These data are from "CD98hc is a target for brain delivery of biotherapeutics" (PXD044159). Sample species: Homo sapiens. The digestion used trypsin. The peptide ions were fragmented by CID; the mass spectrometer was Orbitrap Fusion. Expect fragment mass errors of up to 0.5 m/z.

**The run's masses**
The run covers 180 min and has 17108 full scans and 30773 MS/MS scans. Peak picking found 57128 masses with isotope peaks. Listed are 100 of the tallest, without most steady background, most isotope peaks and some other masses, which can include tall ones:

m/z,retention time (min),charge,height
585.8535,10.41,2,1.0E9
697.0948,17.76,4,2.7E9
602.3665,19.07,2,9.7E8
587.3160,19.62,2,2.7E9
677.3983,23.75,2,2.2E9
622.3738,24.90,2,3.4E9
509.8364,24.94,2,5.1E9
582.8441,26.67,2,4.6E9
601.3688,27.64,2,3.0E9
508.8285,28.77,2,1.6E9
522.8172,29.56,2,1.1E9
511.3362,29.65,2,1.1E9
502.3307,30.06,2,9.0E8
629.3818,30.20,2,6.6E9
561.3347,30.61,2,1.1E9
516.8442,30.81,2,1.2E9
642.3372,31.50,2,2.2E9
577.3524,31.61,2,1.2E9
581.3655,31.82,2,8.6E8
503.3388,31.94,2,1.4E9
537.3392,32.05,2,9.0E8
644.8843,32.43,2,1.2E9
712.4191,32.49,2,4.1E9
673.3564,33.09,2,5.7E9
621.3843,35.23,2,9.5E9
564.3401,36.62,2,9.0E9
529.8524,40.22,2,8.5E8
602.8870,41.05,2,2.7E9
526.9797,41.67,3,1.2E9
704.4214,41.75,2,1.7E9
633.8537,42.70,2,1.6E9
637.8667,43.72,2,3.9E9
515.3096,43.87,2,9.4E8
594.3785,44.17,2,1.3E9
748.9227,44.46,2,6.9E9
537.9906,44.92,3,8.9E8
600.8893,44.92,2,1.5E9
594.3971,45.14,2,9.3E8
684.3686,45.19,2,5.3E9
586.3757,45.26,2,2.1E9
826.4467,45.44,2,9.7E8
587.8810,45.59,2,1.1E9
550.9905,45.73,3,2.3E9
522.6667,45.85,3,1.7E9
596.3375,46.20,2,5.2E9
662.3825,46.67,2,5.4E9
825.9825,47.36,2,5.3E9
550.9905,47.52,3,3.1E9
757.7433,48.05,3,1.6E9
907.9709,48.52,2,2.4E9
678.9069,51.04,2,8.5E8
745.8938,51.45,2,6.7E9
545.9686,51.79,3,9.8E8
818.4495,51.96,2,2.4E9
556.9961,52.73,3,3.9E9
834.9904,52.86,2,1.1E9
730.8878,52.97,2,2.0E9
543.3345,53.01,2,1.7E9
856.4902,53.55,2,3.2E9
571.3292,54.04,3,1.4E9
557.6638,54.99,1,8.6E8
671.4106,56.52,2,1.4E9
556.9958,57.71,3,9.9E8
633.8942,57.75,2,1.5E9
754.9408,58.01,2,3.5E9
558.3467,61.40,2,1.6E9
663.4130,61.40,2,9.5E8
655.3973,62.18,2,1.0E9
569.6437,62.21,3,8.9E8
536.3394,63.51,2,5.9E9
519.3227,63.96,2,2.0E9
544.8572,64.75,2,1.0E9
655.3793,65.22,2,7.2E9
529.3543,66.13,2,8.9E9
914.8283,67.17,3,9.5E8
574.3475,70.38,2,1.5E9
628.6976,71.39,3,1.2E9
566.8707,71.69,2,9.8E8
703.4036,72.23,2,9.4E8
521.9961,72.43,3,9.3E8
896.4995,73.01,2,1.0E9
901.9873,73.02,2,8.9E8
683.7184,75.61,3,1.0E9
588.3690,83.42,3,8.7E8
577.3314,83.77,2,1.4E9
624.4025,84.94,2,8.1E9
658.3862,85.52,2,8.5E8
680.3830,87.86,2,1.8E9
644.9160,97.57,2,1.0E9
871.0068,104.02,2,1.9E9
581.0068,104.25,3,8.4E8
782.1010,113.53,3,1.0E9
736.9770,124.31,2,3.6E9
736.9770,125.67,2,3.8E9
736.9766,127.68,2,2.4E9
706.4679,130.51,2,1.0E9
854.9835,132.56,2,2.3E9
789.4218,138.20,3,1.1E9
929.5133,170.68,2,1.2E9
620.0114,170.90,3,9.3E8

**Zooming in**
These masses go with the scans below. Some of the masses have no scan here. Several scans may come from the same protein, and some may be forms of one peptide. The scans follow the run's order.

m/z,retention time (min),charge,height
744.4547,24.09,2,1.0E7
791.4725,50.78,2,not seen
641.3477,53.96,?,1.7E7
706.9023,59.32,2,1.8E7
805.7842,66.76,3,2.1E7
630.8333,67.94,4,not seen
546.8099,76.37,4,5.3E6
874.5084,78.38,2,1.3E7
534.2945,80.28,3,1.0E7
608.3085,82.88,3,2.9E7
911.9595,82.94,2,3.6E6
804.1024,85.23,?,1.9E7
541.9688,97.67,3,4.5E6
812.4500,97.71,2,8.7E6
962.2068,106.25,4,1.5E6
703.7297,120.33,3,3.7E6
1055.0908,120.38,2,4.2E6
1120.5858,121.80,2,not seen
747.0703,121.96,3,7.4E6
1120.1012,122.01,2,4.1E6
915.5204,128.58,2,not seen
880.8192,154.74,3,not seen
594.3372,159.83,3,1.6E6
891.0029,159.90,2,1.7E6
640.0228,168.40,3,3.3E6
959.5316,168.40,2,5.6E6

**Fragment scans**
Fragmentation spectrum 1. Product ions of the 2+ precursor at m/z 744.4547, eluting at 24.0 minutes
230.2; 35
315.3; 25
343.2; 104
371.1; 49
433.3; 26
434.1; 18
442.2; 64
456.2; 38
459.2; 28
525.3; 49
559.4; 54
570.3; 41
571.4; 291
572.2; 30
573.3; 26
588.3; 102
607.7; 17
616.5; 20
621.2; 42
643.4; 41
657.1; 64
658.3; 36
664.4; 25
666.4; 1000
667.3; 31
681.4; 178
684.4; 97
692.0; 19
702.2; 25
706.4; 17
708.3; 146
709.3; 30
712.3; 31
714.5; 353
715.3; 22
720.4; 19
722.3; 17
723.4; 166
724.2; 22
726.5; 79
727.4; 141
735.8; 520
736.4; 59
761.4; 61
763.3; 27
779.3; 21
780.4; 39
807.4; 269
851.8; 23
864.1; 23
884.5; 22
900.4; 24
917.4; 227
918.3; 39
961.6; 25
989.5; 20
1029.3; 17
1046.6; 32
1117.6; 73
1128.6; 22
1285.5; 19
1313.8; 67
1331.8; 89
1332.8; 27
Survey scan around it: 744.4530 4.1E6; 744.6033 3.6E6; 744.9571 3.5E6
Plausible peptides: {"[TMT6plex]-LVEHVPGRPVR": "99%"}
Labelled peaks:
ion	m/z
y3	371.1
y6	681.4
y7	780.4
y8	917.4
y8^2	459.2
y9	1046.6
b1	343.2
b2	442.2
b3	571.4
b4	708.3
b5	807.4
b7	961.6
b8	1117.6
b10	1313.8
y6-NH3	664.4
y8-NH3	900.4
y10-NH3	1128.6
a1	315.3
prec-H2O^2	735.8
b3+i	572.2
b4+i	709.3
y8+i	918.3

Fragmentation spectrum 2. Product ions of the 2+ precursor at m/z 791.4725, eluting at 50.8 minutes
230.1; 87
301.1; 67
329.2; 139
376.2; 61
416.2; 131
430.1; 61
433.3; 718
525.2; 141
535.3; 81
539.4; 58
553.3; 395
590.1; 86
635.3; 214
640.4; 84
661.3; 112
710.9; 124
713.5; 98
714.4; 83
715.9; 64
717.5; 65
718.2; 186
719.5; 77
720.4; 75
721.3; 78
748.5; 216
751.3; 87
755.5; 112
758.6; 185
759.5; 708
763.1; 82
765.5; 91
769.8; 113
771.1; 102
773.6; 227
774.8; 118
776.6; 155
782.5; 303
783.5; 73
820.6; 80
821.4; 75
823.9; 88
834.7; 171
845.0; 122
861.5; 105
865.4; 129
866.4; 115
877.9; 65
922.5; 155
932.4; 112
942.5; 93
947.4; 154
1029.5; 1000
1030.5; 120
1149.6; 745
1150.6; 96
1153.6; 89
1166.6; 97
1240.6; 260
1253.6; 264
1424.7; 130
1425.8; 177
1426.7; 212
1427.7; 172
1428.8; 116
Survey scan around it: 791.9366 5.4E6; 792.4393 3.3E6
Plausible peptides: {"[TMT6plex]-VSHPALLSDGK[TMT6plex]": "99%"}
Labelled peaks:
ion	m/z
y1	376.2
y2	433.3
y4	635.3
y5	748.5
y6	861.5
y7	932.4
y8	1029.5
y9	1166.6
y10	1253.6
b1	329.2
b2	416.2
b3	553.3
b5	721.3
b7	947.4
b9	1149.6
b3-H2O	535.3
a1	301.1
a3	525.2
prec-H2O^2	782.5
y8+i	1030.5
b9+i	1150.6

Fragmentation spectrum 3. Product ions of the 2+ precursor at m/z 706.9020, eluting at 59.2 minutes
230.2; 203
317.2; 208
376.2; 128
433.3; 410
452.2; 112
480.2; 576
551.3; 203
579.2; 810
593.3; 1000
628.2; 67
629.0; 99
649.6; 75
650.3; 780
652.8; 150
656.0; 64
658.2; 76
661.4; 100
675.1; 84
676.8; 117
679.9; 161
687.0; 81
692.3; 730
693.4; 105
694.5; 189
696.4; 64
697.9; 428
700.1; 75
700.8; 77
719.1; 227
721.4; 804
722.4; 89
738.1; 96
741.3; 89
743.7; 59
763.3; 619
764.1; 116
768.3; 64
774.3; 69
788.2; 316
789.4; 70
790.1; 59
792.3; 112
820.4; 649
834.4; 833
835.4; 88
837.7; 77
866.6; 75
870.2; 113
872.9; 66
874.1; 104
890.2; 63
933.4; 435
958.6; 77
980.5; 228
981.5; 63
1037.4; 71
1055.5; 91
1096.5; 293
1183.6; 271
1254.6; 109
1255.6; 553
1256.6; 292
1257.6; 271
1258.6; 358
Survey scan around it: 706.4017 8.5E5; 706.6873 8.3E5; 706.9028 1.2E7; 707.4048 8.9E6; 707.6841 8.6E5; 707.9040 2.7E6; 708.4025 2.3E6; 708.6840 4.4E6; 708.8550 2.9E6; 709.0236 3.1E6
Plausible peptides: {"[TMT6plex]-SYVAAVC[Carbamidomethyl]GK[TMT6plex]": "99%"}
Labelled peaks:
ion	m/z
y1	376.2
y2	433.3
y3	593.3
y4	692.3
y5	763.3
y6	834.4
y7	933.4
y8	1096.5
b1	317.2
b2	480.2
b3	579.2
b4	650.3
b5	721.4
b6	820.4
b7	980.5
b8	1037.4
a2	452.2
a3	551.3
prec-H2O^2	697.9
y4+i	693.4
b5+i	722.4
y6+i	835.4
b7+i	981.5

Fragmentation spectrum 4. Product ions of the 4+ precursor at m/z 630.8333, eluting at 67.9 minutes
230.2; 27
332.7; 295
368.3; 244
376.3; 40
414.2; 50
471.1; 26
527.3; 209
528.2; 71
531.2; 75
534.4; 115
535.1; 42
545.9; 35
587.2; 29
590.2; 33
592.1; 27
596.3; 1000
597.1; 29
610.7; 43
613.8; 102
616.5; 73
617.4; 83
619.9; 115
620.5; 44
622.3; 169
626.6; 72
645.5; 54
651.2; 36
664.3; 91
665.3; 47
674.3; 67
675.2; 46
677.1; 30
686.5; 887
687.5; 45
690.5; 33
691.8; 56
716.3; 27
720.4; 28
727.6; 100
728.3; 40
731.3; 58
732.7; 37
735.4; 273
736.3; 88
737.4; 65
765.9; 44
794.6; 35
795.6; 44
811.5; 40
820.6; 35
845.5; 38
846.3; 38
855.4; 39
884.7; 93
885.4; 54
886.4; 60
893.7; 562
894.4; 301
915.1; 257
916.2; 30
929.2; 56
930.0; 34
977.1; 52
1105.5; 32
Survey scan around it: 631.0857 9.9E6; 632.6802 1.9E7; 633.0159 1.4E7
Plausible peptides: {"[TMT6plex]-ALLHAPTGTC[Carbamidomethyl]SDGQAHSISLVR": "99%"}
Labelled peaks:
ion	m/z
y5	587.2
y6	674.3
y10^2	534.4
y14^2	765.9
y17^2	893.7
y17^3	596.3
y18^3	619.9
b2	414.2
b3	527.3
b4	664.3
b4^2	332.7
b5	735.4
b5^2	368.3
b12^2	727.6
b15^2	855.4
b10-H2O^2	617.4
b16-H2O^2	915.1
y17-H2O^2 or y17-NH3^2	884.7
b3+i	528.2
b4+i	665.3
b5+i	736.3

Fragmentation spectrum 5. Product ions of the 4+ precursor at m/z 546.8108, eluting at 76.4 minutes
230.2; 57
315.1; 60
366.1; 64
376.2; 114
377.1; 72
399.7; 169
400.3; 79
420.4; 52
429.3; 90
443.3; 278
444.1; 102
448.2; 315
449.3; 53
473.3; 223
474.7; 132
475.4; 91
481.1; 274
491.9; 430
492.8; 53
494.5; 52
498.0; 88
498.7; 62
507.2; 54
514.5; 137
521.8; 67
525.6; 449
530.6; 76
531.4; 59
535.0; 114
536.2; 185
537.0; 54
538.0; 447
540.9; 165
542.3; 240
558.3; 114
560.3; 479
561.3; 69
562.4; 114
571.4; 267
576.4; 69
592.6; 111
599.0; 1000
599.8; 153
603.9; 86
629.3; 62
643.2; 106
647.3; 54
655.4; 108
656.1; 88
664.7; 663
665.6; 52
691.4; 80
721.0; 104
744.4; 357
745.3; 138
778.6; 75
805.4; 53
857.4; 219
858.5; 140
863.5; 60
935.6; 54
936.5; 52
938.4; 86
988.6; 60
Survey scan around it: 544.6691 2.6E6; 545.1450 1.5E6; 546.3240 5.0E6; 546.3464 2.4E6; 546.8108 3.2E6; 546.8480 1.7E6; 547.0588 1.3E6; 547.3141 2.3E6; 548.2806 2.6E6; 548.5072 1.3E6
Plausible peptides: {"[TMT6plex]-TLNADLMTLSHREPK[TMT6plex]": "99%"}
Labelled peaks:
ion	m/z
y1	376.2
y2	473.3
y5^2	448.2
y6^2	491.9
y8^2	599.0
y8^3	399.7
y9^2	664.7
y9^3	443.3
y10^2	721.0
y10^3	481.1
b3	558.3
b4	629.3
b5	744.4
b6	857.4
b6^2	429.3
b7	988.6
b13^3	571.4
b14^3	603.9
y9-H2O^2	655.4
b8-H2O^2	536.2
prec-H2O^4	542.3
b5+i	745.3
b6+i	858.5

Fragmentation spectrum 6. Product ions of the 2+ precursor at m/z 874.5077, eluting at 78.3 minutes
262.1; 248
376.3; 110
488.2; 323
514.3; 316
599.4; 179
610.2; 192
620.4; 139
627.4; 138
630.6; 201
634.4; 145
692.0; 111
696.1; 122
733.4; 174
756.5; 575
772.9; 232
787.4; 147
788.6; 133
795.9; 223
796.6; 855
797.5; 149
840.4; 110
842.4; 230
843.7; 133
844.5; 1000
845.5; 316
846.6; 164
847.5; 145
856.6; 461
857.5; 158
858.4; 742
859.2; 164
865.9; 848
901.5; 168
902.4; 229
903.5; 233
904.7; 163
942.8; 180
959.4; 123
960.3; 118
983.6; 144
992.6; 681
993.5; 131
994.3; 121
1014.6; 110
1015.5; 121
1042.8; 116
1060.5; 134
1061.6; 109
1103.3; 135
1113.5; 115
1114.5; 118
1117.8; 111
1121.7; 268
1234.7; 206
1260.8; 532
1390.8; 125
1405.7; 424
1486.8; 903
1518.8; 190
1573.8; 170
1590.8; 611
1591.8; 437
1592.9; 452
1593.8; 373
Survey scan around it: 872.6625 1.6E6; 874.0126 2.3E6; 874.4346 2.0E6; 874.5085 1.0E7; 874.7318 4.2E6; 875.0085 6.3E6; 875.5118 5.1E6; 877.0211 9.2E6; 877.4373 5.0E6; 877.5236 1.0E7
Plausible peptides: {"[TMT6plex]-LGNIEFK[TMT6plex]PESR": "99%"}
Labelled peaks:
ion	m/z
y2	262.1
y4	488.2
y5	845.5
y6	992.6
y7	1121.7
y8	1234.7
y10	1405.7
b3	514.3
b4	627.4
b5	756.5
b6	903.5
b7	1260.8
b9	1486.8
b10	1573.8
b10^2	787.4
a4	599.4
prec-H2O^2	865.9
y5+i	846.6
y6+i	993.5

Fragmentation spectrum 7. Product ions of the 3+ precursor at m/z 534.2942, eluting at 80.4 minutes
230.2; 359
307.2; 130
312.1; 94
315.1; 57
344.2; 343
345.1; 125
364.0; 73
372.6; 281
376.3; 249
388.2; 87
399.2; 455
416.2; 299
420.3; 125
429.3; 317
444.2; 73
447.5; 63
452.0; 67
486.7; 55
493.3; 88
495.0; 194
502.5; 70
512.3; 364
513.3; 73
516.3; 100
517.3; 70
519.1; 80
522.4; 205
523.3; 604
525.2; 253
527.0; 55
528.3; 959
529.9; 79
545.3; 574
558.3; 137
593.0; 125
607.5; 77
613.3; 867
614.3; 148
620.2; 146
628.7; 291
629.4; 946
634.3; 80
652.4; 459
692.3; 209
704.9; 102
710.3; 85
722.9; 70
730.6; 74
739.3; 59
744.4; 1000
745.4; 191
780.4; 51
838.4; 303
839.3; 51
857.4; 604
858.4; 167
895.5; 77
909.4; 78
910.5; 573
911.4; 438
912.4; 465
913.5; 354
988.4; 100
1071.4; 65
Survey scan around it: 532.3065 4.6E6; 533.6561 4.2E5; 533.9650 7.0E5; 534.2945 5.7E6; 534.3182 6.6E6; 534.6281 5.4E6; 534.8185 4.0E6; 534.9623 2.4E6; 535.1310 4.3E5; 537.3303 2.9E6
Against scan 5, this peptide measures about 583.35 Da lighter. Recurring here: that scan's b3, b4 and b7. Shifted by that mass, divided by the ion's charge: that scan's y8^2 to 307.2 (y5^2 here), y9^2 to 372.6 (y6^2 here).
Plausible peptides: {"[TMT6plex]-TLNADLMTLSHR": "99%"}
Labelled peaks:
ion	m/z
y2	312.1
y3	399.2
y4	512.3
y5	613.3
y5^2	307.2
y6^2	372.6
y8^2	486.7
y9^2	522.4
b2	444.2
b3	558.3
b4	629.4
b4^2	315.1
b7	988.4
b7^2	495.0
b8^2	545.3
b9-H2O^2	593.0
b11-H2O^2	704.9
a2	416.2
b6-H2O^2 or y7-H2O^2	420.3
y7^2 or b6^2	429.3
y6 or b5	744.4
y7 or b6	857.4
prec-H2O^3	528.3
y5+i	614.3

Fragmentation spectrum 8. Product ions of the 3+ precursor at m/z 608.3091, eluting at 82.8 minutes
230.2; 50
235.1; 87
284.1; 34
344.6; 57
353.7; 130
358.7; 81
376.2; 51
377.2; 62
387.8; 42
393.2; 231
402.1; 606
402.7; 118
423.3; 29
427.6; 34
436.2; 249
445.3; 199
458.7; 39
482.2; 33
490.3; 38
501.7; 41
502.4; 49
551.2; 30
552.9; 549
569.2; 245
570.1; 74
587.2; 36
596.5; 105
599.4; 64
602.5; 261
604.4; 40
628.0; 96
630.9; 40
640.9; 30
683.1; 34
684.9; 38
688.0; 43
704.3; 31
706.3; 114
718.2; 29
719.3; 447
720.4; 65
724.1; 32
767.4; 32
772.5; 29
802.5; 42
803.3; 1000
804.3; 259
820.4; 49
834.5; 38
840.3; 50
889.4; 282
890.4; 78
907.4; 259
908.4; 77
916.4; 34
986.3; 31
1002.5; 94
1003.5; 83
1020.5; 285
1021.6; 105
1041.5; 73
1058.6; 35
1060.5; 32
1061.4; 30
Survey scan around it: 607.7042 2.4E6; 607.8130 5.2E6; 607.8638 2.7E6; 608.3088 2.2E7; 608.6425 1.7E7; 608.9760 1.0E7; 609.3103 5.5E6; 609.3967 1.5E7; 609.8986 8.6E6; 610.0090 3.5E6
Plausible peptides: {"[TMT6plex]-FLNDTSLPHSC[Carbamidomethyl]FR": "99%"}
Labelled peaks:
ion	m/z
y3	482.2
y4	569.2
y5	706.3
y5^2	353.7
y6	803.3
y6^2	402.1
y7	916.4
y7^2	458.7
y9^2	552.9
b1	377.2
b2	490.3
b3	604.4
b4	719.3
b5	820.4
b6	907.4
b7	1020.5
b9^2	628.0
y4-H2O	551.2
y6-H2O^2	393.2
b5-H2O	802.5
b6-H2O	889.4
b7-H2O	1002.5
b6-H2O^2 or y11^3	445.3
prec-H2O^3	602.5
y4+i	570.1
b4+i	720.4
y6+i	804.3
b6+i	908.4
b7+i	1021.6

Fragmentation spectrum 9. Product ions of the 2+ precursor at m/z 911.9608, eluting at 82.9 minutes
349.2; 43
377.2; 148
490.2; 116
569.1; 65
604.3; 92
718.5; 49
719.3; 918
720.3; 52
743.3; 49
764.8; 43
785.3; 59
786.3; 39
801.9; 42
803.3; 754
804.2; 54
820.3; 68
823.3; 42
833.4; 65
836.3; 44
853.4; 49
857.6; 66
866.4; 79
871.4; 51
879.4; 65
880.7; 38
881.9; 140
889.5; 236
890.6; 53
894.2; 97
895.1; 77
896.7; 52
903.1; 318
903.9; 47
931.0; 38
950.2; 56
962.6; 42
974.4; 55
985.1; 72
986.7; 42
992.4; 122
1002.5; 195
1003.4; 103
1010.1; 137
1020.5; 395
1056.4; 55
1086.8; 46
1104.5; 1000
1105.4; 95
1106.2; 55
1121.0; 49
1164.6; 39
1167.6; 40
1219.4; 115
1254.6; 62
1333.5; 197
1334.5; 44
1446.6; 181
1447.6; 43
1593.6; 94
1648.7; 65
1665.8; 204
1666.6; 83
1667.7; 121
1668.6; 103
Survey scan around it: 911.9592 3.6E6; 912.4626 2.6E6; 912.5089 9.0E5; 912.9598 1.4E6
The same neutral mass as scan 8, in a different charge state and at about the same time. The peaks in common include scan 8's b1, b2, b3, b4, b5, b7, y4 and y6.
Plausible peptides: {"[TMT6plex]-FLNDTSLPHSC[Carbamidomethyl]FR": "99%"}
Labelled peaks:
ion	m/z
y4	569.1
y6	803.3
y8	1003.4
y9	1104.5
y10	1219.4
y11	1333.5
y12	1446.6
b1	377.2
b2	490.2
b3	604.3
b4	719.3
b5	820.3
b7	1020.5
b9	1254.6
b12	1648.7
y6-H2O	785.3
b6-H2O	889.5
b7-H2O	1002.5
a1	349.2
a6	879.4
a7	992.4
prec-H2O^2	903.1
b4+i	720.3
y6+i	804.2
b6-H2O+i	890.6
y9+i	1105.4
y11+i	1334.5
y12+i	1447.6

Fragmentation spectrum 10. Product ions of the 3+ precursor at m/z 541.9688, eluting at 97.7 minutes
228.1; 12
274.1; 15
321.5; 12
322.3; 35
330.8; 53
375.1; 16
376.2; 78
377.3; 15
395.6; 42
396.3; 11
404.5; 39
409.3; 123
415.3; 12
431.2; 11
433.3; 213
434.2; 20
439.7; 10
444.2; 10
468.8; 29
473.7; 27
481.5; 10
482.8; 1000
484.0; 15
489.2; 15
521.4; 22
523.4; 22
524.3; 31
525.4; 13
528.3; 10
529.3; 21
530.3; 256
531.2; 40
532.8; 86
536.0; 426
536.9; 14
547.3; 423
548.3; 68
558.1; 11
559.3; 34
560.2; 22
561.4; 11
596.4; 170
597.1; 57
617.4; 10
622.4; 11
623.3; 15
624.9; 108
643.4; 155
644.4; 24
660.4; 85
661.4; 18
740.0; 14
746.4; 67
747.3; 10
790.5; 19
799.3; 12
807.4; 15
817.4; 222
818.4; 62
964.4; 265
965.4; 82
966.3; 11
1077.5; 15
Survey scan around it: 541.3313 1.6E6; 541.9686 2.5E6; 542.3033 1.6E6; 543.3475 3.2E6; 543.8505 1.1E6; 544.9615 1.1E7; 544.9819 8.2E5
Plausible peptides: {"[TMT6plex]-GC[Carbamidomethyl]LGEAFLNGK[TMT6plex]": "99%"}
Labelled peaks:
ion	m/z
y1	376.2
y2	433.3
y3	547.3
y4	660.4
y4^2	330.8
y5	807.4
y5^2	404.5
y8^2	532.8
b5	746.4
b6	817.4
b6^2	409.3
b7	964.4
b7^2	482.8
b8	1077.5
b9^2	596.4
b10^2	624.9
y3-H2O	529.3
y4-NH3	643.4
b7-H2O^2	473.7
y3-NH3 or b8-H2O^2	530.3
prec-H2O^3	536.0
y1+i	377.3
y2+i	434.2
y3+i	548.3
y4-NH3+i	644.4
y4+i	661.4
b5+i	747.3
b6+i	818.4
b7+i	965.4

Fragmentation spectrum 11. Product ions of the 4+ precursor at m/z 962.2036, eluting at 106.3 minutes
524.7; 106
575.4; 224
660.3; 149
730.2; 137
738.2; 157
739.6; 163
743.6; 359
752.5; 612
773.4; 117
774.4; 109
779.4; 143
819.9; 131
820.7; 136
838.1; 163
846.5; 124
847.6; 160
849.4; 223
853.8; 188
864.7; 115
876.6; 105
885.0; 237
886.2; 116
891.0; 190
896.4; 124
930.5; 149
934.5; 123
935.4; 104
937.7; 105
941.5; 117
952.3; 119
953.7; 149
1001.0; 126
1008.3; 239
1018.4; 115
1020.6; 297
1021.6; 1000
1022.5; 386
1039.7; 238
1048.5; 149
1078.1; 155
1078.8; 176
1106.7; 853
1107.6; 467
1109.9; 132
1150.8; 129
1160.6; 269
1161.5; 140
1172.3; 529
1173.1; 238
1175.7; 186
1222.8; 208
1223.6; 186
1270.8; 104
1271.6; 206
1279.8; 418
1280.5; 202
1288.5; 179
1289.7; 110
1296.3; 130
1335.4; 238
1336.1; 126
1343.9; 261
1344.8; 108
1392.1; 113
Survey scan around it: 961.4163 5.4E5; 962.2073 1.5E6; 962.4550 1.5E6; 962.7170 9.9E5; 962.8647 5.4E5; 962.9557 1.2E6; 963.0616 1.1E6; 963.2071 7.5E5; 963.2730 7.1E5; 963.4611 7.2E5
Plausible peptides: {"[TMT6plex]-GGGVC[Carbamidomethyl]INC[Carbamidomethyl]LQNTMGINC[Carbamidomethyl]ETC[Carbamidomethyl]IDGYYRPHK[TMT6plex]": "90%"}
Labelled peaks:
ion	m/z
y14^2	1021.6
y15^2	1078.1
y16^2	1106.7
y17^2	1172.3
y18^2	1222.8
y19^2	1279.8
y20^2	1343.9
b5	660.3
b6	773.4
b9	1160.6
b10	1288.5
b12^2	752.5
b14^2	846.5
b9+i	1161.5
b10+i	1289.7

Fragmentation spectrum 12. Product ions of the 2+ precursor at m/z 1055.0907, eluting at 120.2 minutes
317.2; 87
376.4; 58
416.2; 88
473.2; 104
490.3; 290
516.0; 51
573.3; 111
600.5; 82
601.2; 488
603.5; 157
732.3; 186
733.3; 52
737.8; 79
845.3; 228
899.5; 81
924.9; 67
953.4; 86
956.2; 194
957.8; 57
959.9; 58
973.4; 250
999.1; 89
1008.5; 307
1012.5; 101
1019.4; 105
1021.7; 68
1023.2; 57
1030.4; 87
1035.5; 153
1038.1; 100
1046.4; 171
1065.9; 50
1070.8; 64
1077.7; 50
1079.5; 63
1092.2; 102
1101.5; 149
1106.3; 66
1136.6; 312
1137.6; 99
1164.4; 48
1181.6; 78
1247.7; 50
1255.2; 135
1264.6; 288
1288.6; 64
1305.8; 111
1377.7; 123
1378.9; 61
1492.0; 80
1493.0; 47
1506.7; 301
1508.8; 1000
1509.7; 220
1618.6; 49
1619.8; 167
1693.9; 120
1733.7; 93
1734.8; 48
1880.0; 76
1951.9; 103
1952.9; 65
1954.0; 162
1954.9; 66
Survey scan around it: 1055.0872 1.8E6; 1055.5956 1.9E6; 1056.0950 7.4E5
Plausible peptides: {"[TMT6plex]-SVGQPFQGAYLEINK[TMT6plex]": "99%"}
Labelled peaks:
ion	m/z
y1	376.4
y2	490.3
y3	603.5
y4	732.3
y6	1008.5
y7	1079.5
y8	1136.6
y11	1508.8
y13	1693.9
b1	317.2
b2	416.2
b3	473.2
b4	601.2
b7	973.4
b8	1030.4
b9	1101.5
b11	1377.7
b12	1506.7
b13	1619.8
b14	1733.7
b8-H2O	1012.5
a4	573.3
b6 or y5	845.3
y9 or b10	1264.6
y4+i	733.3
y8+i	1137.6
b11+i	1378.9
y11+i	1509.7
b14+i	1734.8

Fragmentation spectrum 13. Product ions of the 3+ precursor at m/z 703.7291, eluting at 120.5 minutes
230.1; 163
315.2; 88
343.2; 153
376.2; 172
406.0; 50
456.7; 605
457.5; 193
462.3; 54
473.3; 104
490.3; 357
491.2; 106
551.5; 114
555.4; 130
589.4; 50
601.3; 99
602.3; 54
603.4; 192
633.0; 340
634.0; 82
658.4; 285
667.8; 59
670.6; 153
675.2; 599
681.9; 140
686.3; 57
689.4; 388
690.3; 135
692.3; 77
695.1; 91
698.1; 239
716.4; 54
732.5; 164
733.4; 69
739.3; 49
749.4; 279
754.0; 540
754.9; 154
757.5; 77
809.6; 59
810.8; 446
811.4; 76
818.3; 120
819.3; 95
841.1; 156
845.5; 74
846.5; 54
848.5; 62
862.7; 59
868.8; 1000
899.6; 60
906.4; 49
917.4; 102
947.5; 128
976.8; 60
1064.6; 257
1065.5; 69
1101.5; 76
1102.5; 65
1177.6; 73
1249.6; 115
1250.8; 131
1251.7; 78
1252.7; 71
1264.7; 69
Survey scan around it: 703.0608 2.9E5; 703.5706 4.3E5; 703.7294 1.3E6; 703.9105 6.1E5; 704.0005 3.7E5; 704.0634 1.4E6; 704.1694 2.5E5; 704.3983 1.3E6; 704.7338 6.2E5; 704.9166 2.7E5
The same neutral mass as scan 12, in a different charge state and at about the same time. Shared peaks include scan 12's b3, b4, b9, y1, y2, y3 and y4.
Plausible peptides: {"[TMT6plex]-SVGQPFQGAYLEINK[TMT6plex]": "99%"}
Labelled peaks:
ion	m/z
y1	376.2
y2	490.3
y3	603.4
y4	732.5
y9	1264.7
b3	473.3
b4	601.3
b9	1101.5
b9^2	551.5
b11^2	689.4
b12^2	754.0
b13^2	810.8
y9^2 or b10^2	633.0
y2+i	491.2
y4+i	733.4
b9+i	1102.5

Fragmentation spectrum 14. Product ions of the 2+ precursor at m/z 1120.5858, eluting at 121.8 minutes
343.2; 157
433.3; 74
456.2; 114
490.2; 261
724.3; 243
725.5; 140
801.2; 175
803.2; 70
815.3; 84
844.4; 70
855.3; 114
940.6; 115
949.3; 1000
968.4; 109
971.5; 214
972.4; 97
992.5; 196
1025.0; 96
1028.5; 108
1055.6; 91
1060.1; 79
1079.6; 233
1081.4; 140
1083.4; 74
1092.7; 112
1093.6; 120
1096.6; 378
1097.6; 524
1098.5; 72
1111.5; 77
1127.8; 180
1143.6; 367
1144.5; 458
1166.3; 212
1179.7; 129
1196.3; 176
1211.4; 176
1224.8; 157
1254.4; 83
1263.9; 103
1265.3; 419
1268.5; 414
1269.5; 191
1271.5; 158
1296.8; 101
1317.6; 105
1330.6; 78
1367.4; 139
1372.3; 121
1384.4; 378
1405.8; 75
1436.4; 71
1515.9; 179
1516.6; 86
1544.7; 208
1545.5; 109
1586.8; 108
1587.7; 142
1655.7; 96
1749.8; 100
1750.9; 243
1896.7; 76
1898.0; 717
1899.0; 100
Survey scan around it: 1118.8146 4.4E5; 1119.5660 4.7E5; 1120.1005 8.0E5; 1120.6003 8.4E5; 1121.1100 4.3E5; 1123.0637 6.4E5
Plausible peptides: {"[TMT6plex]-LPQQFQGDQLMAYGGK[TMT6plex] at M+1": "55%", "[TMT6plex]-LPQQFQGDQ[Deamidated]LMAYGGK[TMT6plex]": "10%", "[TMT6plex]-LPQ[Deamidated]QFQGDQLMAYGGK[TMT6plex]": "5%", "[TMT6plex]-LPQQ[Deamidated]FQGDQLMAYGGK[TMT6plex]": "5%", "something else": "25%"}
Labelled peaks (top candidate):
ion	m/z
y2	433.3
y3	490.2
y5	724.3
y6	855.3
y7	968.4
y8	1096.6
y9	1211.4
y10	1268.5
y15	1896.7
y15^2	949.3
b1	343.2
b6	971.5
b7	1028.5
b8	1143.6
b9	1271.5
b10	1384.4
b11	1515.9
b12	1586.8
b13	1749.8
y8-NH3	1079.6
a5	815.3
y5+i	725.5
b6+i	972.4
y10+i	1269.5

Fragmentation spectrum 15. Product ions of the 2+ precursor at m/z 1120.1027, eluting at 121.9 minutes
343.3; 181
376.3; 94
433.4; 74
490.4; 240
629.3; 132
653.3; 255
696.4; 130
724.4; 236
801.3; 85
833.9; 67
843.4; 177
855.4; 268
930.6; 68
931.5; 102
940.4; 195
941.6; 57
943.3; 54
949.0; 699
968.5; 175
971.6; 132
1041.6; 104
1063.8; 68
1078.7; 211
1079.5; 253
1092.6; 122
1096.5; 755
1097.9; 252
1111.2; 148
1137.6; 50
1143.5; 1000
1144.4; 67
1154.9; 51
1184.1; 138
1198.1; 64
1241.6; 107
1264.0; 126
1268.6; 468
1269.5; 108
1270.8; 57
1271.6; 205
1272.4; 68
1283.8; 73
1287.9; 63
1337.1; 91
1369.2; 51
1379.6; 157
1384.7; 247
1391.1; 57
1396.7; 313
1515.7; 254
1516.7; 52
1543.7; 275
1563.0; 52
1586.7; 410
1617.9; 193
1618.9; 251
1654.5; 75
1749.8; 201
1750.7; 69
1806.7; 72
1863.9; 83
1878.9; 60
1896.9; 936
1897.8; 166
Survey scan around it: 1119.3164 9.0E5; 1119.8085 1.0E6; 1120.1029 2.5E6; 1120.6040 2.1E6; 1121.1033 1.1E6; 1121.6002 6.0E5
Plausible peptides: {"[TMT6plex]-LPQQFQGDQLMAYGGK[TMT6plex]": "99%"}
Labelled peaks:
ion	m/z
y1	376.3
y2	433.4
y3	490.4
y4	653.3
y5	724.4
y6	855.4
y7	968.5
y8	1096.5
y10	1268.6
y11	1396.7
y12	1543.7
y15	1896.9
y15^2	949.0
b1	343.3
b4	696.4
b5	843.4
b6	971.6
b8	1143.5
b9	1271.6
b10	1384.7
b11	1515.7
b12	1586.7
b13	1749.8
b14	1806.7
b15	1863.9
y8-NH3	1079.5
y11-NH3	1379.6
y15-H2O	1878.9
prec-H2O^2	1111.2
b8+i	1144.4
y10+i	1269.5
b11+i	1516.7
b13+i	1750.7
y15+i	1897.8

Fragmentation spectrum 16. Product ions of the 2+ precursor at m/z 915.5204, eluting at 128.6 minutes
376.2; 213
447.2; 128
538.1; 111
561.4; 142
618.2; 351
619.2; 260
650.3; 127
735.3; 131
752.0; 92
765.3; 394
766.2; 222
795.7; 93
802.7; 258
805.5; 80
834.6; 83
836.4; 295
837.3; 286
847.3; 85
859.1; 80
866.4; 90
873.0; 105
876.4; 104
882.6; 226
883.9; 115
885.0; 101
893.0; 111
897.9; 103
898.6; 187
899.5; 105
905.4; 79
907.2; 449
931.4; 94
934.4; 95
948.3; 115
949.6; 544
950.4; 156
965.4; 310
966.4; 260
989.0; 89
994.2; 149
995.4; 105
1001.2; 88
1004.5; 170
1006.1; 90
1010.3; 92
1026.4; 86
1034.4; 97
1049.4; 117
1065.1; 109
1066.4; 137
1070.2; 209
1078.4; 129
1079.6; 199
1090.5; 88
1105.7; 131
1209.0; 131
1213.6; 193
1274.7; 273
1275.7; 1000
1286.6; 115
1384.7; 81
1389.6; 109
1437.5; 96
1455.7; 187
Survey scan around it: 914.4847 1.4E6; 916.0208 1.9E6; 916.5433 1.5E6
Plausible peptides: {"LLQSNPVLEAFGNAK[TMT6plex]": "99%"}
Labelled peaks:
ion	m/z
y1	376.2
y2	447.2
y3	561.4
y4	618.2
y5	765.3
y6	836.4
y7	965.4
y8	1078.4
y10	1274.7
y14^2	859.1
b5-H2O	538.1
b7-NH3	735.3
b8-H2O	847.3
b14-NH3	1437.5
prec-NH3^2	907.2
y5+i	766.2

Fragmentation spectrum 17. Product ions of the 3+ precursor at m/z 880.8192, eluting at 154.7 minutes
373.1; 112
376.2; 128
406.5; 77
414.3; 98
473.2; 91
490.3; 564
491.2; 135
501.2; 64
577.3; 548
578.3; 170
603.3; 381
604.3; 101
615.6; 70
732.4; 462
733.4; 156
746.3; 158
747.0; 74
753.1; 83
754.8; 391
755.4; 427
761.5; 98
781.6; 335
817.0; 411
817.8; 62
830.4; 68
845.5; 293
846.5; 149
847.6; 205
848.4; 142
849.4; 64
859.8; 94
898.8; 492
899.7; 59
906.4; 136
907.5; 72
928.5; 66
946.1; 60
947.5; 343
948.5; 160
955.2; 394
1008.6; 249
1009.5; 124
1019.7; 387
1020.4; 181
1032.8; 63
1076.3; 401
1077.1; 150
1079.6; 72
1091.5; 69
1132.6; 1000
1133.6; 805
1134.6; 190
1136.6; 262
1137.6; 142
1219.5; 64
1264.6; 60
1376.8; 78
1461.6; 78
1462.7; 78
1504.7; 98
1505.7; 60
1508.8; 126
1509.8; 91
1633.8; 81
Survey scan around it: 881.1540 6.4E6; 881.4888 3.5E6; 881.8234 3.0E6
Against scan 12, the neutral mass is about 531.27 Da heavier. Recurring here: that scan's y1, y2, y3, y4, y6, y7, y8 and y11. Moved by the same mass: scan 12's b2 to 947.5 (b7 here), b4 to 1132.6 (b9 here), b7 to 1504.7 (b12 here).
Plausible peptides: {"[TMT6plex]-ALYPSSVGQPFQGAYLEINK[TMT6plex]": "99%"}
Labelled peaks:
ion	m/z
y1	376.2
y2	490.3
y3	603.3
y4	732.4
y5	845.5
y6	1008.6
y7	1079.6
y8	1136.6
y9	1264.6
y11	1508.8
y11^2	755.4
y13^2	847.6
y17^2	1032.8
b2	414.3
b3	577.3
b5	761.5
b7	947.5
b9	1132.6
b11	1376.8
b12	1504.7
b12^2	753.1
b13^2	781.6
b14^2	817.0
b15^2	898.8
b16^2	955.2
b17^2	1019.7
b18^2	1076.3
y2-NH3	473.2
b6-H2O	830.4
b16-H2O^2	946.1
y2+i	491.2
b3+i	578.3
y3+i	604.3
y4+i	733.4
y5+i	846.5
b7+i	948.5
y6+i	1009.5
b9+i	1133.6
y8+i	1137.6
b12+i	1505.7
y11+i	1509.8

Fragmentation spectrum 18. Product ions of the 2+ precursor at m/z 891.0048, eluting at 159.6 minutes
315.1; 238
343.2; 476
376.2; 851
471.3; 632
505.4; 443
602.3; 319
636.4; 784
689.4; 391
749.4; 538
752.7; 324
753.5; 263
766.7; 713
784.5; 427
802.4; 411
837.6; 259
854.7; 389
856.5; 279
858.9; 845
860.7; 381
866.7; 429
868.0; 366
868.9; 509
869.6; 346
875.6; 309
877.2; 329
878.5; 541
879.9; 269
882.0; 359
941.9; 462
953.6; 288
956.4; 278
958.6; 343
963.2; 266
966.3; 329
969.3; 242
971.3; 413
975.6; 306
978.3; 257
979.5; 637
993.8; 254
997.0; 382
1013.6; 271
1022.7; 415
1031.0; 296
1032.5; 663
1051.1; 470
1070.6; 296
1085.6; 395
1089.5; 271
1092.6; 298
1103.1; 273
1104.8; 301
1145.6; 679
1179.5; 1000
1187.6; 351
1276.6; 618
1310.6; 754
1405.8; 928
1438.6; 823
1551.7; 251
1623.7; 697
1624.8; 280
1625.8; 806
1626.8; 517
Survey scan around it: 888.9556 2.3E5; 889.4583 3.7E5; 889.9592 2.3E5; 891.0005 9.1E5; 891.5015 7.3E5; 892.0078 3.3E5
Plausible peptides: {"[TMT6plex]-LQMSITEIMEK[TMT6plex]": "99%"}
Labelled peaks:
ion	m/z
y1	376.2
y2	505.4
y3	636.4
y4	749.4
y5	878.5
y6	979.5
y7	1092.6
y8	1179.5
y9	1310.6
y10	1438.6
b1	343.2
b2	471.3
b3	602.3
b4	689.4
b5	802.4
b7	1032.5
b8	1145.6
b9	1276.6
b10	1405.8
a1	315.1
prec-H2O^2	882.0

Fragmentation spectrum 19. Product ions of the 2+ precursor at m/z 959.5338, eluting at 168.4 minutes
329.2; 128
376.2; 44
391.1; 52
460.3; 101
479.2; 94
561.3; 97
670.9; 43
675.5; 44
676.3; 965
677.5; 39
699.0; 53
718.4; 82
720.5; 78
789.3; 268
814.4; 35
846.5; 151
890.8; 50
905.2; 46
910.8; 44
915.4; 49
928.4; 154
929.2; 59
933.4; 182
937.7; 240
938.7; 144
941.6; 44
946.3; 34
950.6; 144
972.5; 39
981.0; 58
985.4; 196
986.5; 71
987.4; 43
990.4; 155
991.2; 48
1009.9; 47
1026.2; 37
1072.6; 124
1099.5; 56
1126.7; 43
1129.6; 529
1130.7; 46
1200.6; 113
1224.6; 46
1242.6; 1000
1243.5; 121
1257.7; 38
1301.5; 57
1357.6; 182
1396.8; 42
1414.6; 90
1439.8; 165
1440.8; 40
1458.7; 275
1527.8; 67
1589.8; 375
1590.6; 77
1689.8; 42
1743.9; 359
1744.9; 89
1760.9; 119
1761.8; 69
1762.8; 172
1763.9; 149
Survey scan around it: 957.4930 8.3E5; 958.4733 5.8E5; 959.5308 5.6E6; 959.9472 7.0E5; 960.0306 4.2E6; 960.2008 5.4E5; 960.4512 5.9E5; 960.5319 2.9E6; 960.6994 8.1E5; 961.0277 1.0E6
Plausible peptides: {"[TMT6plex]-VMTDLGSGPITLLTDR": "99%"}
Labelled peaks:
ion	m/z
y3	391.1
y6	718.4
y8	928.4
y9	985.4
y10	1072.6
y11	1129.6
y12	1242.6
y13	1357.6
y14	1458.7
y15	1589.8
b1	329.2
b2	460.3
b3	561.3
b4	676.3
b5	789.3
b6	846.5
b7	933.4
b8	990.4
b10	1200.6
b11	1301.5
b12	1414.6
b13	1527.8
b15	1743.9
y7-NH3	814.4
y12-H2O	1224.6
b7-H2O	915.4
b8-H2O	972.5
b12-H2O	1396.8
prec-H2O^2	950.6
b4+i	677.5
y8+i	929.2
y9+i	986.5
b8+i	991.2
y11+i	1130.7
y12+i	1243.5
y15+i	1590.6
b15+i	1744.9

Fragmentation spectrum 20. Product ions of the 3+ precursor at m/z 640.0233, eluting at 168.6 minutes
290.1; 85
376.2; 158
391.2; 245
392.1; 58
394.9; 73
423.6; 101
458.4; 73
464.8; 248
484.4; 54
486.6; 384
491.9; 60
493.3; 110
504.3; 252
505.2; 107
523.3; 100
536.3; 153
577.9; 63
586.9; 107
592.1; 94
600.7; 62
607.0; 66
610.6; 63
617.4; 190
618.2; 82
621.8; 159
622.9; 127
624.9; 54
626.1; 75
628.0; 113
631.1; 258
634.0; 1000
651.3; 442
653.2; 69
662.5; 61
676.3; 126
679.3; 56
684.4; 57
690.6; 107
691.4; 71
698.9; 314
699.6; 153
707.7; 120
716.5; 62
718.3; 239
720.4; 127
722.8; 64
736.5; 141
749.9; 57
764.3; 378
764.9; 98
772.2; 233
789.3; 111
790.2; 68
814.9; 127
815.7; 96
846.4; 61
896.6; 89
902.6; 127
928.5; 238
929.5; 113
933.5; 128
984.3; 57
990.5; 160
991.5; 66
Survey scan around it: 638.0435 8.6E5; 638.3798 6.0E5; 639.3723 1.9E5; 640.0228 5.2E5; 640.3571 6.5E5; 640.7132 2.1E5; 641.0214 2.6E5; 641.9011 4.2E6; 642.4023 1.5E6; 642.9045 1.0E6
Same neutral mass as scan 19, at another charge and at about the same time. Shared peaks include that scan's b4, b5, b6, b7, b8, y3, y6 and y8.
Plausible peptides: {"[TMT6plex]-VMTDLGSGPITLLTDR": "99%"}
Labelled peaks:
ion	m/z
y2	290.1
y3	391.2
y4	504.3
y5	617.4
y6	718.3
y8	928.5
y8^2	464.8
y9^2	493.3
y12^2	621.8
y13^2	679.3
b4	676.3
b5	789.3
b6	846.4
b7	933.5
b8	990.5
b10^2	600.7
b11^2	651.3
b13^2	764.3
b14^2	814.9
y9-H2O^2	484.4
b8-H2O^2	486.6
b12-H2O^2	698.9
prec-H2O^3	634.0
y3+i	392.1
y4+i	505.2
y5+i	618.2
b5+i	790.2
y8+i	929.5
b8+i	991.5

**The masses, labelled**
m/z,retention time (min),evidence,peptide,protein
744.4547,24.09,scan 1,[TMT6plex]-LVEHVPGRPVR,LAMA1
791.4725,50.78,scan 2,[TMT6plex]-VSHPALLSDGK[TMT6plex],LAMA1
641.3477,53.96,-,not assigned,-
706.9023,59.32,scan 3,[TMT6plex]-SYVAAVC[Carbamidomethyl]GK[TMT6plex],MYO1B (or a close relative)
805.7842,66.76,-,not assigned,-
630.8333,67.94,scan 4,[TMT6plex]-ALLHAPTGTC[Carbamidomethyl]SDGQAHSISLVR,LAMA1
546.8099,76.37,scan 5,[TMT6plex]-TLNADLMTLSHREPK[TMT6plex],LAMA1
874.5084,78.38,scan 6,[TMT6plex]-LGNIEFK[TMT6plex]PESR,MYO1B
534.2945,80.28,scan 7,[TMT6plex]-TLNADLMTLSHR,LAMA1
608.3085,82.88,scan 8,[TMT6plex]-FLNDTSLPHSC[Carbamidomethyl]FR,MYO1B
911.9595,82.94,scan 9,[TMT6plex]-FLNDTSLPHSC[Carbamidomethyl]FR,MYO1B
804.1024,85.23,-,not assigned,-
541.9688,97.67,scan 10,[TMT6plex]-GC[Carbamidomethyl]LGEAFLNGK[TMT6plex],LAMA1
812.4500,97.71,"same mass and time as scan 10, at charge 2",[TMT6plex]-GC[Carbamidomethyl]LGEAFLNGK[TMT6plex],LAMA1
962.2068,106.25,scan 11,[TMT6plex]-GGGVC[Carbamidomethyl]INC[Carbamidomethyl]LQNTMGINC[Carbamidomethyl]ETC[Carbamidomethyl]IDGYYRPHK[TMT6plex],LAMA1
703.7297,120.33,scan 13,[TMT6plex]-SVGQPFQGAYLEINK[TMT6plex],MYO1B
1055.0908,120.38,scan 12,[TMT6plex]-SVGQPFQGAYLEINK[TMT6plex],MYO1B
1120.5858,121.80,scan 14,[TMT6plex]-LPQQFQGDQLMAYGGK[TMT6plex] at M+1 (uncertain),"LAMA1, if the peptide is right"
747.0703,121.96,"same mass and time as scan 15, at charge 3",[TMT6plex]-LPQQFQGDQLMAYGGK[TMT6plex],LAMA1
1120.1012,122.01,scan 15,[TMT6plex]-LPQQFQGDQLMAYGGK[TMT6plex],LAMA1
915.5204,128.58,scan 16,LLQSNPVLEAFGNAK[TMT6plex],MYO1B (or a close relative)
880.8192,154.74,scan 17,[TMT6plex]-ALYPSSVGQPFQGAYLEINK[TMT6plex],MYO1B
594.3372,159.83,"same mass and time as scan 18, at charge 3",[TMT6plex]-LQMSITEIMEK[TMT6plex],LAMA1
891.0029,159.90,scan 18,[TMT6plex]-LQMSITEIMEK[TMT6plex],LAMA1
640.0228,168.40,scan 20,[TMT6plex]-VMTDLGSGPITLLTDR,LAMA1
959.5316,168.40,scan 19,[TMT6plex]-VMTDLGSGPITLLTDR,LAMA1

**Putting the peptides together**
- Scans 1, 2, 4, 5, 7, 10, 11, 15, 18, 19 and 20: 10 peptides of Laminin subunit alpha-1 (LAMA1, P25391). These scans cover residues 52-62, 233-247, 357-385, 1221-1236, 1664-1674, 2270-2280, 2365-2380, 2569-2590 and 2786-2796 of its 3075 residues. Scan 14 may belong here too.
- Scans 3, 6, 8, 9, 12, 13, 16 and 17: 6 peptides of Unconventional myosin-Ib (MYO1B, O43795). These scans cover residues 123-131, 142-156, 281-291, 499-511 and 953-972 of its 1136 residues. 2 of the peptides could also come from a close relative.